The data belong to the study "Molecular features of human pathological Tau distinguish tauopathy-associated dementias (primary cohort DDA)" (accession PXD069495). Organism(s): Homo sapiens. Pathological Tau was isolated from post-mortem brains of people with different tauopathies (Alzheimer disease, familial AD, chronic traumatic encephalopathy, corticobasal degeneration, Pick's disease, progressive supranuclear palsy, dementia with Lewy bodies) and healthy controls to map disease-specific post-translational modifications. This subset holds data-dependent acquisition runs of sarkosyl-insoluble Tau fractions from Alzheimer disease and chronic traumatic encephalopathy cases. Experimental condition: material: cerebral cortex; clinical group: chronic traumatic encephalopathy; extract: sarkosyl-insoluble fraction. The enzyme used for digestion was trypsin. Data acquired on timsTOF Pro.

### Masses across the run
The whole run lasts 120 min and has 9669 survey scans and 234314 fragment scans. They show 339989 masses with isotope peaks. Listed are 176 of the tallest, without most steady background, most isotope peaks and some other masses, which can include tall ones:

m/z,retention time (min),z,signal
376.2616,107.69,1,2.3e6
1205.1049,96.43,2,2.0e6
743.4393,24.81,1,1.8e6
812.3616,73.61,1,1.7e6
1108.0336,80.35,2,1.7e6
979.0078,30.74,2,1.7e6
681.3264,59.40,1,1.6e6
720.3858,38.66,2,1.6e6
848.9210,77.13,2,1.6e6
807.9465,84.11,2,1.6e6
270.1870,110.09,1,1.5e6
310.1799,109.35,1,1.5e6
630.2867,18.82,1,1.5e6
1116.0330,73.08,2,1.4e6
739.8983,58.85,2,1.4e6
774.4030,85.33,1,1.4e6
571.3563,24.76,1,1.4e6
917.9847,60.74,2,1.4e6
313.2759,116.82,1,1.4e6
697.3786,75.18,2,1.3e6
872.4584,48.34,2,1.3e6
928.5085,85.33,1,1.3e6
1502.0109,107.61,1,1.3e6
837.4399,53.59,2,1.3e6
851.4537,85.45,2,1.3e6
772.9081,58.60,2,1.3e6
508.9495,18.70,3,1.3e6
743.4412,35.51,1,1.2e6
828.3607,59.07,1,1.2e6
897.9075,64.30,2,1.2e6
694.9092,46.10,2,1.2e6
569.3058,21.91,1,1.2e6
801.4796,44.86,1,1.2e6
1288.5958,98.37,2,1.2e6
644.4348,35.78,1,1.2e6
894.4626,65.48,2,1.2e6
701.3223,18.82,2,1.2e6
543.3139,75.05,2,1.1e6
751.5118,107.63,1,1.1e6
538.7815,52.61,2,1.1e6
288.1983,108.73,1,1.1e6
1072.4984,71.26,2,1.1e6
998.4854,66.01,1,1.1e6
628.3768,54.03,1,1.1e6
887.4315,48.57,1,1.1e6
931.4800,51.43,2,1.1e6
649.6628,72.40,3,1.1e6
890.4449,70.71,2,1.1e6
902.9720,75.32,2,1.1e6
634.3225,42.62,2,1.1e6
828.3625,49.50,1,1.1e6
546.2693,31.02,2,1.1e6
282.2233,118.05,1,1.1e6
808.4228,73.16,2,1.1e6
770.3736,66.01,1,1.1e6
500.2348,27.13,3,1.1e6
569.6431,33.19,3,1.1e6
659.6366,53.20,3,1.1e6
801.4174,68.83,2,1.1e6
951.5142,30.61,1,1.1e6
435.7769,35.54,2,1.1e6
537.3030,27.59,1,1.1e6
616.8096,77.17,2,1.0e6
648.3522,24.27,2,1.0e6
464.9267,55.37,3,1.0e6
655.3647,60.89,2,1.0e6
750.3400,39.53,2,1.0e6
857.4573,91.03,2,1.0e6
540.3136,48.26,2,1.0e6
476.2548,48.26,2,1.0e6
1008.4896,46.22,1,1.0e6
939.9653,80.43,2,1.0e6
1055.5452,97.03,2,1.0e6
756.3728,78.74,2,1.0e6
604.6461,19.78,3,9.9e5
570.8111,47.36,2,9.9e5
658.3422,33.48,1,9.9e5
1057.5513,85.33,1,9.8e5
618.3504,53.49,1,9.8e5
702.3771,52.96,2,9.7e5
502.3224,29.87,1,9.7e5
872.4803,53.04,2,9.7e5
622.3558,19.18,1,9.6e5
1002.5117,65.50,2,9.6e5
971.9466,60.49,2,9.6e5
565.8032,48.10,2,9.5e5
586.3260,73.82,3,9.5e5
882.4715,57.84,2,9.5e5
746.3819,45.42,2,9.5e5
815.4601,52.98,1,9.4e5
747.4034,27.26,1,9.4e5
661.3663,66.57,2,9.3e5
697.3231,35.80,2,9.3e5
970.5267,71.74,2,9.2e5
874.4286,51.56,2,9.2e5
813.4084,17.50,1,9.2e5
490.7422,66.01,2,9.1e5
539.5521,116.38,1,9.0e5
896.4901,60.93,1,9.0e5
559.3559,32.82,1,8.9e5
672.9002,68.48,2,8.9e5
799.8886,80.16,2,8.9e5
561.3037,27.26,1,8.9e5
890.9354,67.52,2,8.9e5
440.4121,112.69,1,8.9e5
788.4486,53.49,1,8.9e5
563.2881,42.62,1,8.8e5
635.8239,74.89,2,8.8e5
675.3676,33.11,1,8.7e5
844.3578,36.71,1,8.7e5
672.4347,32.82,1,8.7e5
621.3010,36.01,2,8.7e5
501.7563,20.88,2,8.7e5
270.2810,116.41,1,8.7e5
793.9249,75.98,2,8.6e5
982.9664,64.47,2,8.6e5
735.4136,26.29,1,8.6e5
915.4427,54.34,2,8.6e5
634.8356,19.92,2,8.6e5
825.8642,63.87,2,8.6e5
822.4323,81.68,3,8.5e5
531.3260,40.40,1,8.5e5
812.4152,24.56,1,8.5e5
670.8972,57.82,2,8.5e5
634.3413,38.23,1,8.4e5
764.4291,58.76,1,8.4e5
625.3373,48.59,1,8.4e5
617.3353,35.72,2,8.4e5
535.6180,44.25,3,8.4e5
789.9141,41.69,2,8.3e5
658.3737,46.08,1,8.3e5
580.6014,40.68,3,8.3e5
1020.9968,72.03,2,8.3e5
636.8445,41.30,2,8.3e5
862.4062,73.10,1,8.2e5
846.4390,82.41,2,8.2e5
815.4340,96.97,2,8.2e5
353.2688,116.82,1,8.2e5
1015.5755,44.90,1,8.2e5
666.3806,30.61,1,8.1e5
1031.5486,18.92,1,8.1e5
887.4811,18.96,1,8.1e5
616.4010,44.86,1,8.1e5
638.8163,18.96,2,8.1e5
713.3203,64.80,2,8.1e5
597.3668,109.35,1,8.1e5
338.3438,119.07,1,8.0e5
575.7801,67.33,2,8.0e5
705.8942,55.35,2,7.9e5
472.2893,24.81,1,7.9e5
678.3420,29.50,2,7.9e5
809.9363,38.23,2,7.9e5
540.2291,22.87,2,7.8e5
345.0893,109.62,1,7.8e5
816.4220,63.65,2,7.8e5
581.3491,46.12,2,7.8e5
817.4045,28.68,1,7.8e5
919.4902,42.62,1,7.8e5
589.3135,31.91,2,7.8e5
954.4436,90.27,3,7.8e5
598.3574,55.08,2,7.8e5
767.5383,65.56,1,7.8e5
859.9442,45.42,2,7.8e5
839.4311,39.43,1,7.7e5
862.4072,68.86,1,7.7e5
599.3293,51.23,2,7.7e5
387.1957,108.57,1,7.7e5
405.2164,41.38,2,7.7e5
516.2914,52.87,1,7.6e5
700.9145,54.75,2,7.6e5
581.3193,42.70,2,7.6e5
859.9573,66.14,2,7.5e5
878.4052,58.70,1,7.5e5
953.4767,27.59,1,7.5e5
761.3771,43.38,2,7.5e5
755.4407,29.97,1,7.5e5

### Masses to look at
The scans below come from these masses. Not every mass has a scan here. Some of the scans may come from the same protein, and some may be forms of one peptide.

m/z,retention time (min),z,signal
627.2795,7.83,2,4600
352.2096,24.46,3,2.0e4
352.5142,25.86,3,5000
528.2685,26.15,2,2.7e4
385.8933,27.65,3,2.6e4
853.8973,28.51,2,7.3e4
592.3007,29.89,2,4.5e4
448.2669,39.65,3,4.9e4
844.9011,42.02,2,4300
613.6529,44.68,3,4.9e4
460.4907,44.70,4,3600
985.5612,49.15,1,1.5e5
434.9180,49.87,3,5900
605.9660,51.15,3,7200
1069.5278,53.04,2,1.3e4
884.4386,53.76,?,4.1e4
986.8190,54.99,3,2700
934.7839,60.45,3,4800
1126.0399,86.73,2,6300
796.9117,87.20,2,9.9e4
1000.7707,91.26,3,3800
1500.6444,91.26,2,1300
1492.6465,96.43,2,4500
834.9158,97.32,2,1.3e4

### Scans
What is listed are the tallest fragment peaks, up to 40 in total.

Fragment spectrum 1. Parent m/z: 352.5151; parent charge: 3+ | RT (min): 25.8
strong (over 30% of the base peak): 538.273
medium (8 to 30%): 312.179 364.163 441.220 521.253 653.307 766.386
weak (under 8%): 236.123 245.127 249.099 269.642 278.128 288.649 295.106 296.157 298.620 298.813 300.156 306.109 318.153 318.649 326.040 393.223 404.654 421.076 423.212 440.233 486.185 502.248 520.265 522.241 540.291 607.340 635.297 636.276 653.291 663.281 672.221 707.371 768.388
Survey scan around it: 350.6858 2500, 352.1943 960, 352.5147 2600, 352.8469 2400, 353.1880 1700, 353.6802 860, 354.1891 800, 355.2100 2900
Proposed peptide: FAALDPEHR (confident, 99%)
From: PHD finger protein 24 (PHF24, Q9UPV7)
Ion assignments:
y4++ 269.642
int ALD 300.156
y2+ 312.179
y5-H2O++ 318.153
int PEH 364.163
y3-H2O+ 423.212
y3+ 441.220
y4-H2O+ 520.265
y4-NH3+ 521.253
y4+ 538.273
y5-H2O+ 635.297
y5-NH3+ 636.276
y5+ 653.307
y6+ 766.386

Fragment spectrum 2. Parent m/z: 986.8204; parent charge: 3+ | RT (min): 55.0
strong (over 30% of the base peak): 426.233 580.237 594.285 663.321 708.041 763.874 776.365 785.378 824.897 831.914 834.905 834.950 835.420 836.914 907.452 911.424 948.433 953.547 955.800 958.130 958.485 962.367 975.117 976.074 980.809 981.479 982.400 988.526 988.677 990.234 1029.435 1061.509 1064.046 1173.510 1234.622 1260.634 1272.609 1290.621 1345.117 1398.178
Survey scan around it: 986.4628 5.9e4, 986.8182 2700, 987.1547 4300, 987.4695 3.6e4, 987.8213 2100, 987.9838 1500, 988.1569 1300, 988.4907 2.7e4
Proposed peptide: RFPEAPSC[Propionamide]SVSISHVGPIADSSPASSSSK (tentative, 60%)
From: PHD finger protein 24 (PHF24, Q9UPV7), if the peptide is right
Ion assignments:
y7+ 663.321
y16++ 763.874
b14-H2O++ 776.365
b14++ 785.378
b15++ 834.905
y19++ 907.452
prec-H2O+++ 980.809
b9-NH3+ 1029.435
b20++ 1061.509
y14-H2O+ 1272.609
y14+ 1290.621
b28-NH3++ 1398.178

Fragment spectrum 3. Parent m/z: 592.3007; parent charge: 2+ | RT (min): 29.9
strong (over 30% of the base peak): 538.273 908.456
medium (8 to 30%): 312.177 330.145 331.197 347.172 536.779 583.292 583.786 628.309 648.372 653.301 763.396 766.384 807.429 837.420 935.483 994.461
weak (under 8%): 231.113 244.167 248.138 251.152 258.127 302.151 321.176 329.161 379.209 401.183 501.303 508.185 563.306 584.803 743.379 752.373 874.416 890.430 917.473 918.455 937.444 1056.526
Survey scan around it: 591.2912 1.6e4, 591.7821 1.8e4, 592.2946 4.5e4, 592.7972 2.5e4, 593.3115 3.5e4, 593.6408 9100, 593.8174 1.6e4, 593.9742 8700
Compared with scan 1, the neutral mass is about 128.06 Da heavier. The peaks in common include scan 1's y2+, y4+, y5+ and y6+.
Proposed peptide: QFAALDPEHR (confident, 99%)
From: PHD finger protein 24 (PHF24, Q9UPV7)
Ion assignments:
a2+ 248.138
b2-H2O+ 258.127
y2+ 312.177
b3-H2O+ 329.161
b3-NH3+ 330.145
b3+ 347.172
b4-NH3+ 401.183
y4+ 538.273
prec-H2O++ 583.292
prec-NH3++ 583.786
b6-H2O+ 628.309
y5+ 653.301
b7+ 743.379
y6+ 766.384
y7+ 837.420
y8+ 908.456
Likely co-fragmented peptide: STGC[Propionamide]DFAVSPK/2 at m/z 591.78, with y2+ 244.167, y3+ 331.197, y5+ 501.303, y6+ 648.372, y7+ 763.396, y8+ 937.444, y9+ 994.461

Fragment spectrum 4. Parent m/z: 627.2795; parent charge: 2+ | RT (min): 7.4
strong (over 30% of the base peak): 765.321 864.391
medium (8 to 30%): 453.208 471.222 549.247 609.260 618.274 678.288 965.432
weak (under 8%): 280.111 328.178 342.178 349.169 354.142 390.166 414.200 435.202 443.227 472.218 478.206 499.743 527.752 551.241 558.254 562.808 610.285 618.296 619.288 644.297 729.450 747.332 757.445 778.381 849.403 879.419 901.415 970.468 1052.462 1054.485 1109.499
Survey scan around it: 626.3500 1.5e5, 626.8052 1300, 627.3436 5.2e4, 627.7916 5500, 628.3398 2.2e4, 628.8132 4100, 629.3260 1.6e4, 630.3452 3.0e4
Proposed peptide: GSGSTVSEAEC[Propionamide]R (confident, 99%)
From: PHD finger protein 24 (PHF24, Q9UPV7)
Ion assignments:
y2+ 349.169
b5+ 390.166
b6-H2O+ 471.222
y3+ 478.206
y4+ 549.247
b7-H2O+ 558.254
prec-H2O++ 618.274
y5+ 678.288
y6+ 765.321
y7+ 864.391
y8+ 965.432
y9+ 1052.462
y10+ 1109.499

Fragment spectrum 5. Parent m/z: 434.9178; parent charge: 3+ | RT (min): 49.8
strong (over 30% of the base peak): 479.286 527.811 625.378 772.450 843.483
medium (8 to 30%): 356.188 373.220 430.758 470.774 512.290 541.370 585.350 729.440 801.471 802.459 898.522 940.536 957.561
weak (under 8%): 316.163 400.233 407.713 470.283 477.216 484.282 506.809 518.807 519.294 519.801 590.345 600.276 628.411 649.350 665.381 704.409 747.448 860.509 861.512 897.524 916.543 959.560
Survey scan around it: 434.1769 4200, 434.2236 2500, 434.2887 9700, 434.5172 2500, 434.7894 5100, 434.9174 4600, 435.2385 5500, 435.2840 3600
Proposed peptide: FTPPAFIRPTR (fairly confident, 90%)
From: PHD finger protein 24 (PHF24, Q9UPV7)
Ion assignments:
int PAF 316.163
y3+ 373.220
y7++ 430.758
y8-H2O++ 470.283
y8-NH3++ 470.774
y8++ 479.286
y4-NH3+ 512.290
y9-H2O++ 518.807
y9-NH3++ 519.294
y9++ 527.811
int PAFIR 585.350
y5-NH3+ 625.378
y6-NH3+ 772.450
y7-NH3+ 843.483
y7+ 860.509
y8-NH3+ 940.536
y8+ 957.561

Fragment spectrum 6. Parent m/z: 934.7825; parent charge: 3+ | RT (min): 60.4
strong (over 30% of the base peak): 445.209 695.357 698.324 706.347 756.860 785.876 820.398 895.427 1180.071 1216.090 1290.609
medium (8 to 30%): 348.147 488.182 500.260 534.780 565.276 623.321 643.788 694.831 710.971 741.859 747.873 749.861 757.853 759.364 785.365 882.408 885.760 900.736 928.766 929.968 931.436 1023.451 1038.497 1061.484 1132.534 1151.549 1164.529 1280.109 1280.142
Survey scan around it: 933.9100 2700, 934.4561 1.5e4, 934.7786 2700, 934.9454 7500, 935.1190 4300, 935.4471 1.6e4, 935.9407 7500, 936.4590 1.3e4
Proposed peptide: FPEAPSC[Propionamide]SVSISHVGPIADSSPASSSSK (tentative, 60%)
From: PHD finger protein 24 (PHF24, Q9UPV7), if the peptide is right
Ion assignments:
b4+ 445.209
y15++ 695.357
b13-H2O++ 698.324
b14++ 756.860
b15++ 785.365
y27+++ 885.760
prec-H2O+++ 928.766
y11+ 1023.451
b21-H2O++ 1061.484
y14+ 1290.609

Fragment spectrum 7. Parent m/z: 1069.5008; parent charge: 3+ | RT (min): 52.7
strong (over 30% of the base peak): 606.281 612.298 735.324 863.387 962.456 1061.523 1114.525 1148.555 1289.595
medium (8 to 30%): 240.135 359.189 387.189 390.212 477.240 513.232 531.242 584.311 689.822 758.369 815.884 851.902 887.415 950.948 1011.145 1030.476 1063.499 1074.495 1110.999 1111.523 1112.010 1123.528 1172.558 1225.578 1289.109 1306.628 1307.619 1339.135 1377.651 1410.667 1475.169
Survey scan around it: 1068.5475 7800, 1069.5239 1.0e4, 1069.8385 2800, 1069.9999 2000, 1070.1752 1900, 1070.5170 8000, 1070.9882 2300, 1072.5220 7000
Proposed peptide: GTVEGSVQEVQEEKEAEAGTSVVQEESSAGR (confident, 99%)
From: PHD finger protein 24 (PHF24, Q9UPV7)
Ion assignments:
b3-H2O+ 240.135
b4+ 387.189
y4+ 390.212
y5+ 477.240
b6-H2O+ 513.232
b6+ 531.242
y6+ 606.281
b7-H2O+ 612.298
y7+ 735.324
b8+ 758.369
y8+ 863.387
b9+ 887.415
b18++ 950.948
y9+ 962.456
y10+ 1061.523
prec-H2O+++ 1063.499
y21++ 1110.999
b11+ 1114.525
y11+ 1148.555
b23++ 1172.558
b12-H2O+ 1225.578
y24++ 1289.109
y13-NH3+ 1289.595
y13+ 1306.628
y14+ 1377.651
y27++ 1410.667
y28++ 1475.169

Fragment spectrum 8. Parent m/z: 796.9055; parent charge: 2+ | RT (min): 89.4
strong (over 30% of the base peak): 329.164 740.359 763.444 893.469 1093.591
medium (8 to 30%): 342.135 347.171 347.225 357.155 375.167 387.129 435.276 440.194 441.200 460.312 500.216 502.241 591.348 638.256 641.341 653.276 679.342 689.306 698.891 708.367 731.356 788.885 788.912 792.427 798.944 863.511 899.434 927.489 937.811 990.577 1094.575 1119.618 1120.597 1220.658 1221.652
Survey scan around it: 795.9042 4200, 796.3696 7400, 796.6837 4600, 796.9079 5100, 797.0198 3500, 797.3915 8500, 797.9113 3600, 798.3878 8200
Proposed peptide: IPDC[Propionamide]SLTLEDFLR (confident, 99%)
From: PHD finger protein 24 (PHF24, Q9UPV7)
Ion assignments:
int C[Propionamide]SL 375.167
y3+ 435.276
b4+ 500.216
y5+ 679.342
y12-H2O++ 731.356
y12++ 740.359
y6+ 792.427
y7+ 893.469
y9+ 1093.591

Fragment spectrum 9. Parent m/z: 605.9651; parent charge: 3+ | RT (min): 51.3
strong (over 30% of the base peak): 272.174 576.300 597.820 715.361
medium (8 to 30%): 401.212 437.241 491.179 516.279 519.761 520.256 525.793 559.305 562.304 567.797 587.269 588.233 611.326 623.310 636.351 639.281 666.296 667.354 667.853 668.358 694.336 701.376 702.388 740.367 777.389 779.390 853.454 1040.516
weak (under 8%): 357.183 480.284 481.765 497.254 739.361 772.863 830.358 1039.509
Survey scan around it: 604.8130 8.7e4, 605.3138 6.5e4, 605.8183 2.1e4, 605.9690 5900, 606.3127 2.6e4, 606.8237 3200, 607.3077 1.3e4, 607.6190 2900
Proposed peptide: KLDDDKPPEIC[Trioxidation]LEPR (tentative, 40%)
From: PHD finger protein 24 (PHF24, Q9UPV7), if the peptide is right
Ion assignments:
y2+ 272.174
y3+ 401.212
int PPEI 437.241
int PEIC[Trioxidation] 491.179
b9++ 519.761
b10-NH3++ 567.797
b10++ 576.300
b5+ 587.269
int PPEIC[Trioxidation] 588.233
b6+ 715.361
b13++ 772.863

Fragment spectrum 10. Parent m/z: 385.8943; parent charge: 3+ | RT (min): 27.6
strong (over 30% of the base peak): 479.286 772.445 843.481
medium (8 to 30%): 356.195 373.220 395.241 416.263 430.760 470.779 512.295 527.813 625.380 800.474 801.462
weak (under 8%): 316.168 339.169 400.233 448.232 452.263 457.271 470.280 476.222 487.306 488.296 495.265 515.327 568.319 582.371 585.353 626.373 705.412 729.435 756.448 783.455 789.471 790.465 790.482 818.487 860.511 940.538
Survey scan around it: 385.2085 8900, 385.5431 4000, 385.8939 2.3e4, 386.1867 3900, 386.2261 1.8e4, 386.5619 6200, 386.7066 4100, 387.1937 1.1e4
Against scan 5, this peptide measures about 147.07 Da lighter. Recurring here: that scan's y3+, y7+, y7++, y8++ and y9++.
Proposed peptide: TPPAFIRPTR (confident, 99%)
From: PHD finger protein 24 (PHF24, Q9UPV7)
Ion assignments:
int PAF 316.168
y3-NH3+ 356.195
y3+ 373.220
y6++ 395.241
y7++ 430.760
y8-H2O++ 470.280
y8++ 479.286
int AFIR 488.296
y4-NH3+ 512.295
y9++ 527.813
int PAFIR 585.353
y5-NH3+ 625.380
y6-NH3+ 772.445
b7+ 783.455
y6+ 789.471
y7-NH3+ 843.481
y7+ 860.511
y8-NH3+ 940.538

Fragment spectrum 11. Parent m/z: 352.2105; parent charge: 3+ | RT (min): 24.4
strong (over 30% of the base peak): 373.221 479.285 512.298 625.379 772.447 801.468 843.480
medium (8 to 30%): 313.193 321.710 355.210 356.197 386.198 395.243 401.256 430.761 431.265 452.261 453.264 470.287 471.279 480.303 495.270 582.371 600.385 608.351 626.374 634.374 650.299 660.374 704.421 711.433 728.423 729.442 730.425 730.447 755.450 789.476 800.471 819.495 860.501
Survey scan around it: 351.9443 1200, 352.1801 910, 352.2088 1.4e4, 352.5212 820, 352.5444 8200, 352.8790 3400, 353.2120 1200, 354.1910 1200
Against scan 10, the neutral mass is about 101.05 Da lighter. Recurring here: scan 10's y3+, y6+, y6++, y7++ and y8++.
Proposed peptide: PPAFIRPTR (confident, 99%)
From: PHD finger protein 24 (PHF24, Q9UPV7)
Ion assignments:
y5-NH3++ 313.193
y5++ 321.710
y3-H2O+ 355.210
y3-NH3+ 356.197
y3+ 373.221
y6++ 395.243
y7++ 430.761
y7++ isotope 431.265
y8-H2O++ 470.287
y8++ 479.285
y4-NH3+ 512.298
y5-NH3+ 625.379
y6-NH3+ 772.447
y6+ 789.476
y7-NH3+ 843.480

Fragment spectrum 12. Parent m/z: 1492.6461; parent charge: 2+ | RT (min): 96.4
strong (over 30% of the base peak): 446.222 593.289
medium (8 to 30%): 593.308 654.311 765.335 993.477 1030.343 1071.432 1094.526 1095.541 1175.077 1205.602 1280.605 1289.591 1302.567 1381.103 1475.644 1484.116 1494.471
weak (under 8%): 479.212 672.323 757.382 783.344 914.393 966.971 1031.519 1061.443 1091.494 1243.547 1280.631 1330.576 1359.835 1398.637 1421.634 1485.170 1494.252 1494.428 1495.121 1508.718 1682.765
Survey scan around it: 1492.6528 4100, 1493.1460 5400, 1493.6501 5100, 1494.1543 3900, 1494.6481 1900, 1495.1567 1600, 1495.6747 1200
Proposed peptide: EPVVNDEMC[Propionamide]DVC[Propionamide]EVWTAESLFPC[Propionamide]R (fairly confident, 90%)
From: PHD finger protein 24 (PHF24, Q9UPV7)
Ion assignments:
y3+ 446.222
y4+ 593.289
b6+ 654.311
b7-H2O+ 765.335
b7+ 783.344
b8+ 914.393
y8+ 993.477
y9+ 1094.526
y10+ 1280.605
prec-NH3++ 1484.116
y12+ 1508.718
y13+ 1682.765

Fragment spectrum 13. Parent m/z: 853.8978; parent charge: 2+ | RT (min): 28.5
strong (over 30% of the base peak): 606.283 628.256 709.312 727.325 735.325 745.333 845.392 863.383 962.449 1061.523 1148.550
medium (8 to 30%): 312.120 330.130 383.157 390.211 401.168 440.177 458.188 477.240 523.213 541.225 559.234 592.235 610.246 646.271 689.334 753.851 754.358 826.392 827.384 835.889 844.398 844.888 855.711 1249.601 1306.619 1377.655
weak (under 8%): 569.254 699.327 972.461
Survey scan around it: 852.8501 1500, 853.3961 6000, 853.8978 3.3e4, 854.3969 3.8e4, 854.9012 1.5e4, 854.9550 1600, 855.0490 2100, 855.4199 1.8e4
Against scan 7, this peptide measures about 1499.70 Da lighter. Shared peaks include that scan's y6+, y7+, y8+, y9+, y10+, y11+, y13+ and y14+.
Proposed peptide: EAEAGTSVVQEESSAGR (confident, 99%)
From: PHD finger protein 24 (PHF24, Q9UPV7)
Ion assignments:
b3-H2O+ 312.120
b3+ 330.130
b4-H2O+ 383.157
y4+ 390.211
b4+ 401.168
b5-H2O+ 440.177
b5+ 458.188
y5+ 477.240
b6-H2O+ 541.225
b6+ 559.234
y6+ 606.283
b7-H2O+ 628.256
b7+ 646.271
y14++ 689.334
b8-H2O+ 727.325
y7+ 735.325
b8+ 745.333
y15++ 753.851
y15++ isotope 754.358
b9-H2O+ 826.392
b9+ 844.398
prec-H2O++ 844.888
prec-H2O++ isotope 845.392
y8+ 863.383
y9+ 962.449
b10+ 972.461
y10+ 1061.523
y11+ 1148.550
y12+ 1249.601
y13+ 1306.619
y14+ 1377.655

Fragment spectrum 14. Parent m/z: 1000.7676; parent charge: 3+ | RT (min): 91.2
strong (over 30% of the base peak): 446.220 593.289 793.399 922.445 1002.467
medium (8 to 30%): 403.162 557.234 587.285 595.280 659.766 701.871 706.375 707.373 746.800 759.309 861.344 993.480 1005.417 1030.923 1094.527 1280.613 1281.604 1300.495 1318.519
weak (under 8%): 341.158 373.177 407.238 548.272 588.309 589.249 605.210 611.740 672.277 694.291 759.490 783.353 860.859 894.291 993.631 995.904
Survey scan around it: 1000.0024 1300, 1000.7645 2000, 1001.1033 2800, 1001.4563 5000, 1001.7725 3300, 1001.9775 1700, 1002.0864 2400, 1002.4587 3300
Relative to scan 12, the neutral mass is about 16.00 Da heavier. The peaks in common include scan 12's b7+, y3+, y4+, y8+, y9+ and y10+.
Proposed peptide: EPVVNDEM[Oxidation]C[Propionamide]DVC[Propionamide]EVWTAESLFPC[Propionamide]R (fairly confident, 90%)
From: PHD finger protein 24 (PHF24, Q9UPV7)
Ion assignments:
int VC[Propionamide]E 403.162
y3+ 446.220
int C[Propionamide]EVW 589.249
y4+ 593.289
y5+ 706.375
b7+ 783.353
y6+ 793.399
y7+ 922.445
y8+ 993.480
y9+ 1094.527
y10+ 1280.613
b11-H2O+ 1300.495
b11+ 1318.519

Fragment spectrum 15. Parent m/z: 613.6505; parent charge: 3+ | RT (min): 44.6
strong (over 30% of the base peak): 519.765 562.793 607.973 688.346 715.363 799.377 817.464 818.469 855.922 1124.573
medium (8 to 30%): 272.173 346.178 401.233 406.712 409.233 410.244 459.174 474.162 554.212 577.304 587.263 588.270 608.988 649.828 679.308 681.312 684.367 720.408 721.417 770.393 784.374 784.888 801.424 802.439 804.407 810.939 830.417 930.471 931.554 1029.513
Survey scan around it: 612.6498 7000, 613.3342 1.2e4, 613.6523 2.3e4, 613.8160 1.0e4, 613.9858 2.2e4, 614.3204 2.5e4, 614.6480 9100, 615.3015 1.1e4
Proposed peptide: KLDDDKPPEIC[Propionamide]LEPR (confident, 99%)
From: PHD finger protein 24 (PHF24, Q9UPV7)
Ion assignments:
y2+ 272.173
b7++ 406.712
int LDDD 459.174
b9++ 519.765
y9++ 562.793
b5+ 587.263
prec-NH3+++ 607.973
y5+ 688.346
b6+ 715.363
b13++ 784.374
y13++ 799.377
y6+ 801.424
y14++ 855.922
y7+ 930.471
y9+ 1124.573

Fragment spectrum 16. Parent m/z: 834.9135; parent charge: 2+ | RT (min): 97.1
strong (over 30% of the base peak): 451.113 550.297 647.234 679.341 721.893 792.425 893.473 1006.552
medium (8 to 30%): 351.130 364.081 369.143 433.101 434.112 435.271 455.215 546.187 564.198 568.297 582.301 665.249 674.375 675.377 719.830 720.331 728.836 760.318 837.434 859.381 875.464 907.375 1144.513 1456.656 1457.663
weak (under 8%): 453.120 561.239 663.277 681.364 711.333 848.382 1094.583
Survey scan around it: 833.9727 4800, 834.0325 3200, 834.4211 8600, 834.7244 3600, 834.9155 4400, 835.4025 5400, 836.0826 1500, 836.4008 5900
Compared with scan 8, this peptide measures about 76.02 Da heavier. The peaks in common include that scan's y3+, y5+, y6+ and y7+.
Proposed peptide: VIPDC[Trioxidation]SLTLEDFLR (leaning, 80%)
From: PHD finger protein 24 (PHF24, Q9UPV7), if the peptide is right
Ion assignments:
int PDC[Trioxidation] 364.081
y3+ 435.271
int PDC[Trioxidation]S 451.113
y4+ 550.297
int PDC[Trioxidation]SL 564.198
int PDC[Trioxidation]SLT 665.249
y5+ 679.341
y12-H2O++ 719.830
y12-H2O++ isotope 720.331
y12++ 728.836
y6+ 792.425
b8-H2O+ 859.381
y7-H2O+ 875.464
y7+ 893.473
y8+ 1006.552
y12+ 1456.656
y12+ isotope 1457.663

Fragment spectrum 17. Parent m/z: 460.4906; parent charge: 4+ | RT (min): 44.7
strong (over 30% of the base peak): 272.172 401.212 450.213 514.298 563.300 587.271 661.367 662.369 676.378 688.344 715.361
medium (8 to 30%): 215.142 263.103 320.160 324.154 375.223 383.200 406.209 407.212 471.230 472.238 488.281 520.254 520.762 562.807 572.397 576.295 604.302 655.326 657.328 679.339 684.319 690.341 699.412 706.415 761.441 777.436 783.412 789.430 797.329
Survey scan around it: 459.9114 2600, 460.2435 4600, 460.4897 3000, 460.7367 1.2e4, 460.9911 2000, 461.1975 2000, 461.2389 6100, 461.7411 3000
Same neutral mass as scan 15, at another charge and at about the same time. Recurring here: that scan's b5+, b6+, y2+ and y5+.
Proposed peptide: KLDDDKPPEIC[Propionamide]LEPR (confident, 99%)
From: PHD finger protein 24 (PHF24, Q9UPV7)
Ion assignments:
y2+ 272.172
int PPE 324.154
y3-H2O+ 383.200
y3+ 401.212
b4+ 472.238
y4+ 514.298
b10++ 576.295
b5+ 587.271
y5+ 688.344
b6+ 715.361
y6-H2O+ 783.412

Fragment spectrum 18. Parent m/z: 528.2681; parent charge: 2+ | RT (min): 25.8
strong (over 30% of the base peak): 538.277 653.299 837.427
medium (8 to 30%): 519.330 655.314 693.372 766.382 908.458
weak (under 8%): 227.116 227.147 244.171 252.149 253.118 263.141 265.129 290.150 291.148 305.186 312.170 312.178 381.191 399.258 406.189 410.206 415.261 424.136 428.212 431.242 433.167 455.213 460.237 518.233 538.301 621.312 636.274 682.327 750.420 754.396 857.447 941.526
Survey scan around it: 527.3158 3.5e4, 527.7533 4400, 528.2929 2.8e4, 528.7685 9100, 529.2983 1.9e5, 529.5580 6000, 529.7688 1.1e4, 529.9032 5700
The same neutral mass as scan 1, in a different charge state and at about the same time. Shared peaks include that scan's y2+, y4+, y5+ and y6+.
Proposed peptide: FAALDPEHR (confident, 99%)
From: PHD finger protein 24 (PHF24, Q9UPV7)
Ion assignments:
b3+ 290.150
y2+ 312.178
y7-H2O++ 410.206
int LDPE 455.213
y4+ 538.277
y5-NH3+ 636.274
y5+ 653.299
y6+ 766.382
y7+ 837.427
y8+ 908.458

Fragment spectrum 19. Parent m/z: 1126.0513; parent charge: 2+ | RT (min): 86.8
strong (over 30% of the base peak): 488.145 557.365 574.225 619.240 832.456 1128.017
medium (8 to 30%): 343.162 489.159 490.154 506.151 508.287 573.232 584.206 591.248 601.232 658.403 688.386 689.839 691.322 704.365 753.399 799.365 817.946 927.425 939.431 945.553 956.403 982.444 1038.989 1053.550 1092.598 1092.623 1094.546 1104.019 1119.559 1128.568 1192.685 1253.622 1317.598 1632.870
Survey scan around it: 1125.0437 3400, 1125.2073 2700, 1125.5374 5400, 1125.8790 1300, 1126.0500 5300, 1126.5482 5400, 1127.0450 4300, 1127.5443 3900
Proposed peptide: EM[Oxidation]NDLPDTQVFIC[Propionamide]TSPLLK (fairly confident, 90%)
From: 5'(3')-deoxyribonucleotidase, cytosolic type (NT5C, Q8TCD5)
Ion assignments:
int NDL 343.162
b4-H2O+ 488.145
b4+ 506.151
y5+ 557.365
a5+ 591.248
b5-H2O+ 601.232
b5+ 619.240
y6+ 658.403
y7+ 832.456
y8+ 945.553
y9+ 1092.623
y14+ 1632.870

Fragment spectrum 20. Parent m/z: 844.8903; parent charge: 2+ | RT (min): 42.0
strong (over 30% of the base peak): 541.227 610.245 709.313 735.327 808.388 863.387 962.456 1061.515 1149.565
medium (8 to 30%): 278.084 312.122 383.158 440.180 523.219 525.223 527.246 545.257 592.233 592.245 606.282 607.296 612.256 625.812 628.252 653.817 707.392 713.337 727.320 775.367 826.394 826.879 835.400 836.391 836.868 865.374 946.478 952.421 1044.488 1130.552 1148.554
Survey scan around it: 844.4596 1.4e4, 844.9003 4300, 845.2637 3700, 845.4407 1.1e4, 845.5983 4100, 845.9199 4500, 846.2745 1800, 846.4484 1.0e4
Against scan 13, this peptide measures about 18.01 Da lighter. Recurring here: scan 13's y6+, y7+, y8+, y9+, y10+ and y11+. Shifted by that mass: that scan's b3+ to 312.122, b4+ to 383.158, b5+ to 440.180, b6+ to 541.227, b7+ to 628.252.
Proposed peptide: [Glu->pyro-Glu]-EAEAGTSVVQEESSAGR (leaning, 75%)
From: PHD finger protein 24 (PHF24, Q9UPV7), if the peptide is right
Ion assignments:
b3+ 312.122
b4+ 383.158
b5+ 440.180
b6-H2O+ 523.219
b6+ 541.227
y6+ 606.282
b7-H2O+ 610.245
b7+ 628.252
y13++ 653.817
b8-H2O+ 709.313
b8+ 727.320
y7+ 735.327
b9-H2O+ 808.388
b9+ 826.394
prec-NH3++ 836.391
y8+ 863.387
y9+ 962.456
y10-NH3+ 1044.488
y10+ 1061.515
y11-H2O+ 1130.552
y11+ 1148.554
y11+ isotope 1149.565

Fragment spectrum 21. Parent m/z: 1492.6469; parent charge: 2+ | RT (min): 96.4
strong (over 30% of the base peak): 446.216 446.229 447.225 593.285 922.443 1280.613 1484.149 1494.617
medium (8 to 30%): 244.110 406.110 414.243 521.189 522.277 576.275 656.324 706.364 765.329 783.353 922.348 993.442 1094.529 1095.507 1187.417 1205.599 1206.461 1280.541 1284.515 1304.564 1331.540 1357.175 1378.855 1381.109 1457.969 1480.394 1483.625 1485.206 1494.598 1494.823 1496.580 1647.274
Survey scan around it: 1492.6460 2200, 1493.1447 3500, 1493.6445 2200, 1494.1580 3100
Same precursor as scan 12 and at about the same time. Recurring here: scan 12's b7+, y3+, y4+, y9+ and y10+.
Proposed peptide: EPVVNDEMC[Propionamide]DVC[Propionamide]EVWTAESLFPC[Propionamide]R (fairly confident, 90%)
From: PHD finger protein 24 (PHF24, Q9UPV7)
Ion assignments:
y3+ 446.216
y4+ 593.285
y5+ 706.364
b7-H2O+ 765.329
b7+ 783.353
y7+ 922.443
y9+ 1094.529
y20++ 1280.541
y10+ 1280.613
b11-H2O+ 1284.515
prec-H2O++ 1483.625
prec-NH3++ 1484.149

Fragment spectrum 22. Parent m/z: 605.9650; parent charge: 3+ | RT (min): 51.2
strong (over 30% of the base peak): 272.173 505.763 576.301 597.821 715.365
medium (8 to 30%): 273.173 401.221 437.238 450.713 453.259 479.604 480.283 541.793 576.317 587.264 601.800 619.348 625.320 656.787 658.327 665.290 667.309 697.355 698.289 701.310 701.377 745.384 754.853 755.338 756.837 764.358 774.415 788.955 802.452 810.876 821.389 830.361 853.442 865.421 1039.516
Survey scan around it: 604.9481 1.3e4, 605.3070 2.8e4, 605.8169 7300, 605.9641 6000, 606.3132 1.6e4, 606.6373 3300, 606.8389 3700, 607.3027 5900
Proposed peptide: KLDDDKPPEIC[Trioxidation]LEPR (tentative, 40%)
From: PHD finger protein 24 (PHF24, Q9UPV7), if the peptide is right
Ion assignments:
y2+ 272.173
y3+ 401.221
int PPEI 437.238
b10++ 576.301
b5+ 587.264
y5+ 665.290
b6-H2O+ 697.355
b6+ 715.365
b13-NH3++ 764.358
b14++ 821.389

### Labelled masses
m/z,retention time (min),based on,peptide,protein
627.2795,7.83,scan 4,GSGSTVSEAEC[Propionamide]R,PHF24
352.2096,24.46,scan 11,PPAFIRPTR,PHF24
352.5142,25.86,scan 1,FAALDPEHR,PHF24
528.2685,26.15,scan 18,FAALDPEHR,PHF24
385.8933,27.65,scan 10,TPPAFIRPTR,PHF24
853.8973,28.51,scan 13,EAEAGTSVVQEESSAGR,PHF24
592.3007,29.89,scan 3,QFAALDPEHR,PHF24
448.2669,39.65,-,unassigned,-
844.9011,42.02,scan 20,[Glu->pyro-Glu]-EAEAGTSVVQEESSAGR (uncertain),"PHF24, if the peptide is right"
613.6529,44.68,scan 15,KLDDDKPPEIC[Propionamide]LEPR,PHF24
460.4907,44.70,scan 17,KLDDDKPPEIC[Propionamide]LEPR,PHF24
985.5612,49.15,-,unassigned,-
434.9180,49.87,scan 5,FTPPAFIRPTR,PHF24
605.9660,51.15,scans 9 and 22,KLDDDKPPEIC[Trioxidation]LEPR (only a guess),"PHF24, if the peptide is right"
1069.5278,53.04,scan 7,GTVEGSVQEVQEEKEAEAGTSVVQEESSAGR,PHF24
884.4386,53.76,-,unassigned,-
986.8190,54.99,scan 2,RFPEAPSC[Propionamide]SVSISHVGPIADSSPASSSSK (uncertain),"PHF24, if the peptide is right"
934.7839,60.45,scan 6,FPEAPSC[Propionamide]SVSISHVGPIADSSPASSSSK (uncertain),"PHF24, if the peptide is right"
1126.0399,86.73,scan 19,EM[Oxidation]NDLPDTQVFIC[Propionamide]TSPLLK,NT5C
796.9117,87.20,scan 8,IPDC[Propionamide]SLTLEDFLR,PHF24
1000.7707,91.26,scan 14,EPVVNDEM[Oxidation]C[Propionamide]DVC[Propionamide]EVWTAESLFPC[Propionamide]R,PHF24
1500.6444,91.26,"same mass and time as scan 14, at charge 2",EPVVNDEM[Oxidation]C[Propionamide]DVC[Propionamide]EVWTAESLFPC[Propionamide]R,PHF24
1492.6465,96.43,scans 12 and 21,EPVVNDEMC[Propionamide]DVC[Propionamide]EVWTAESLFPC[Propionamide]R,PHF24
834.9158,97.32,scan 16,VIPDC[Trioxidation]SLTLEDFLR (uncertain),"PHF24, if the peptide is right"

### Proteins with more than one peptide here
- Scans 1, 3, 4, 5, 7, 8, 10, 11, 12, 13, 14, 15, 17, 18 and 21: 11 peptides of PHD finger protein 24 (PHF24, Q9UPV7). These scans cover residues 46-76, 99-148, 213-225, 251-260 and 306-317 of its 400 residues. Scans 2, 6, 9, 16, 20 and 22 may belong here too.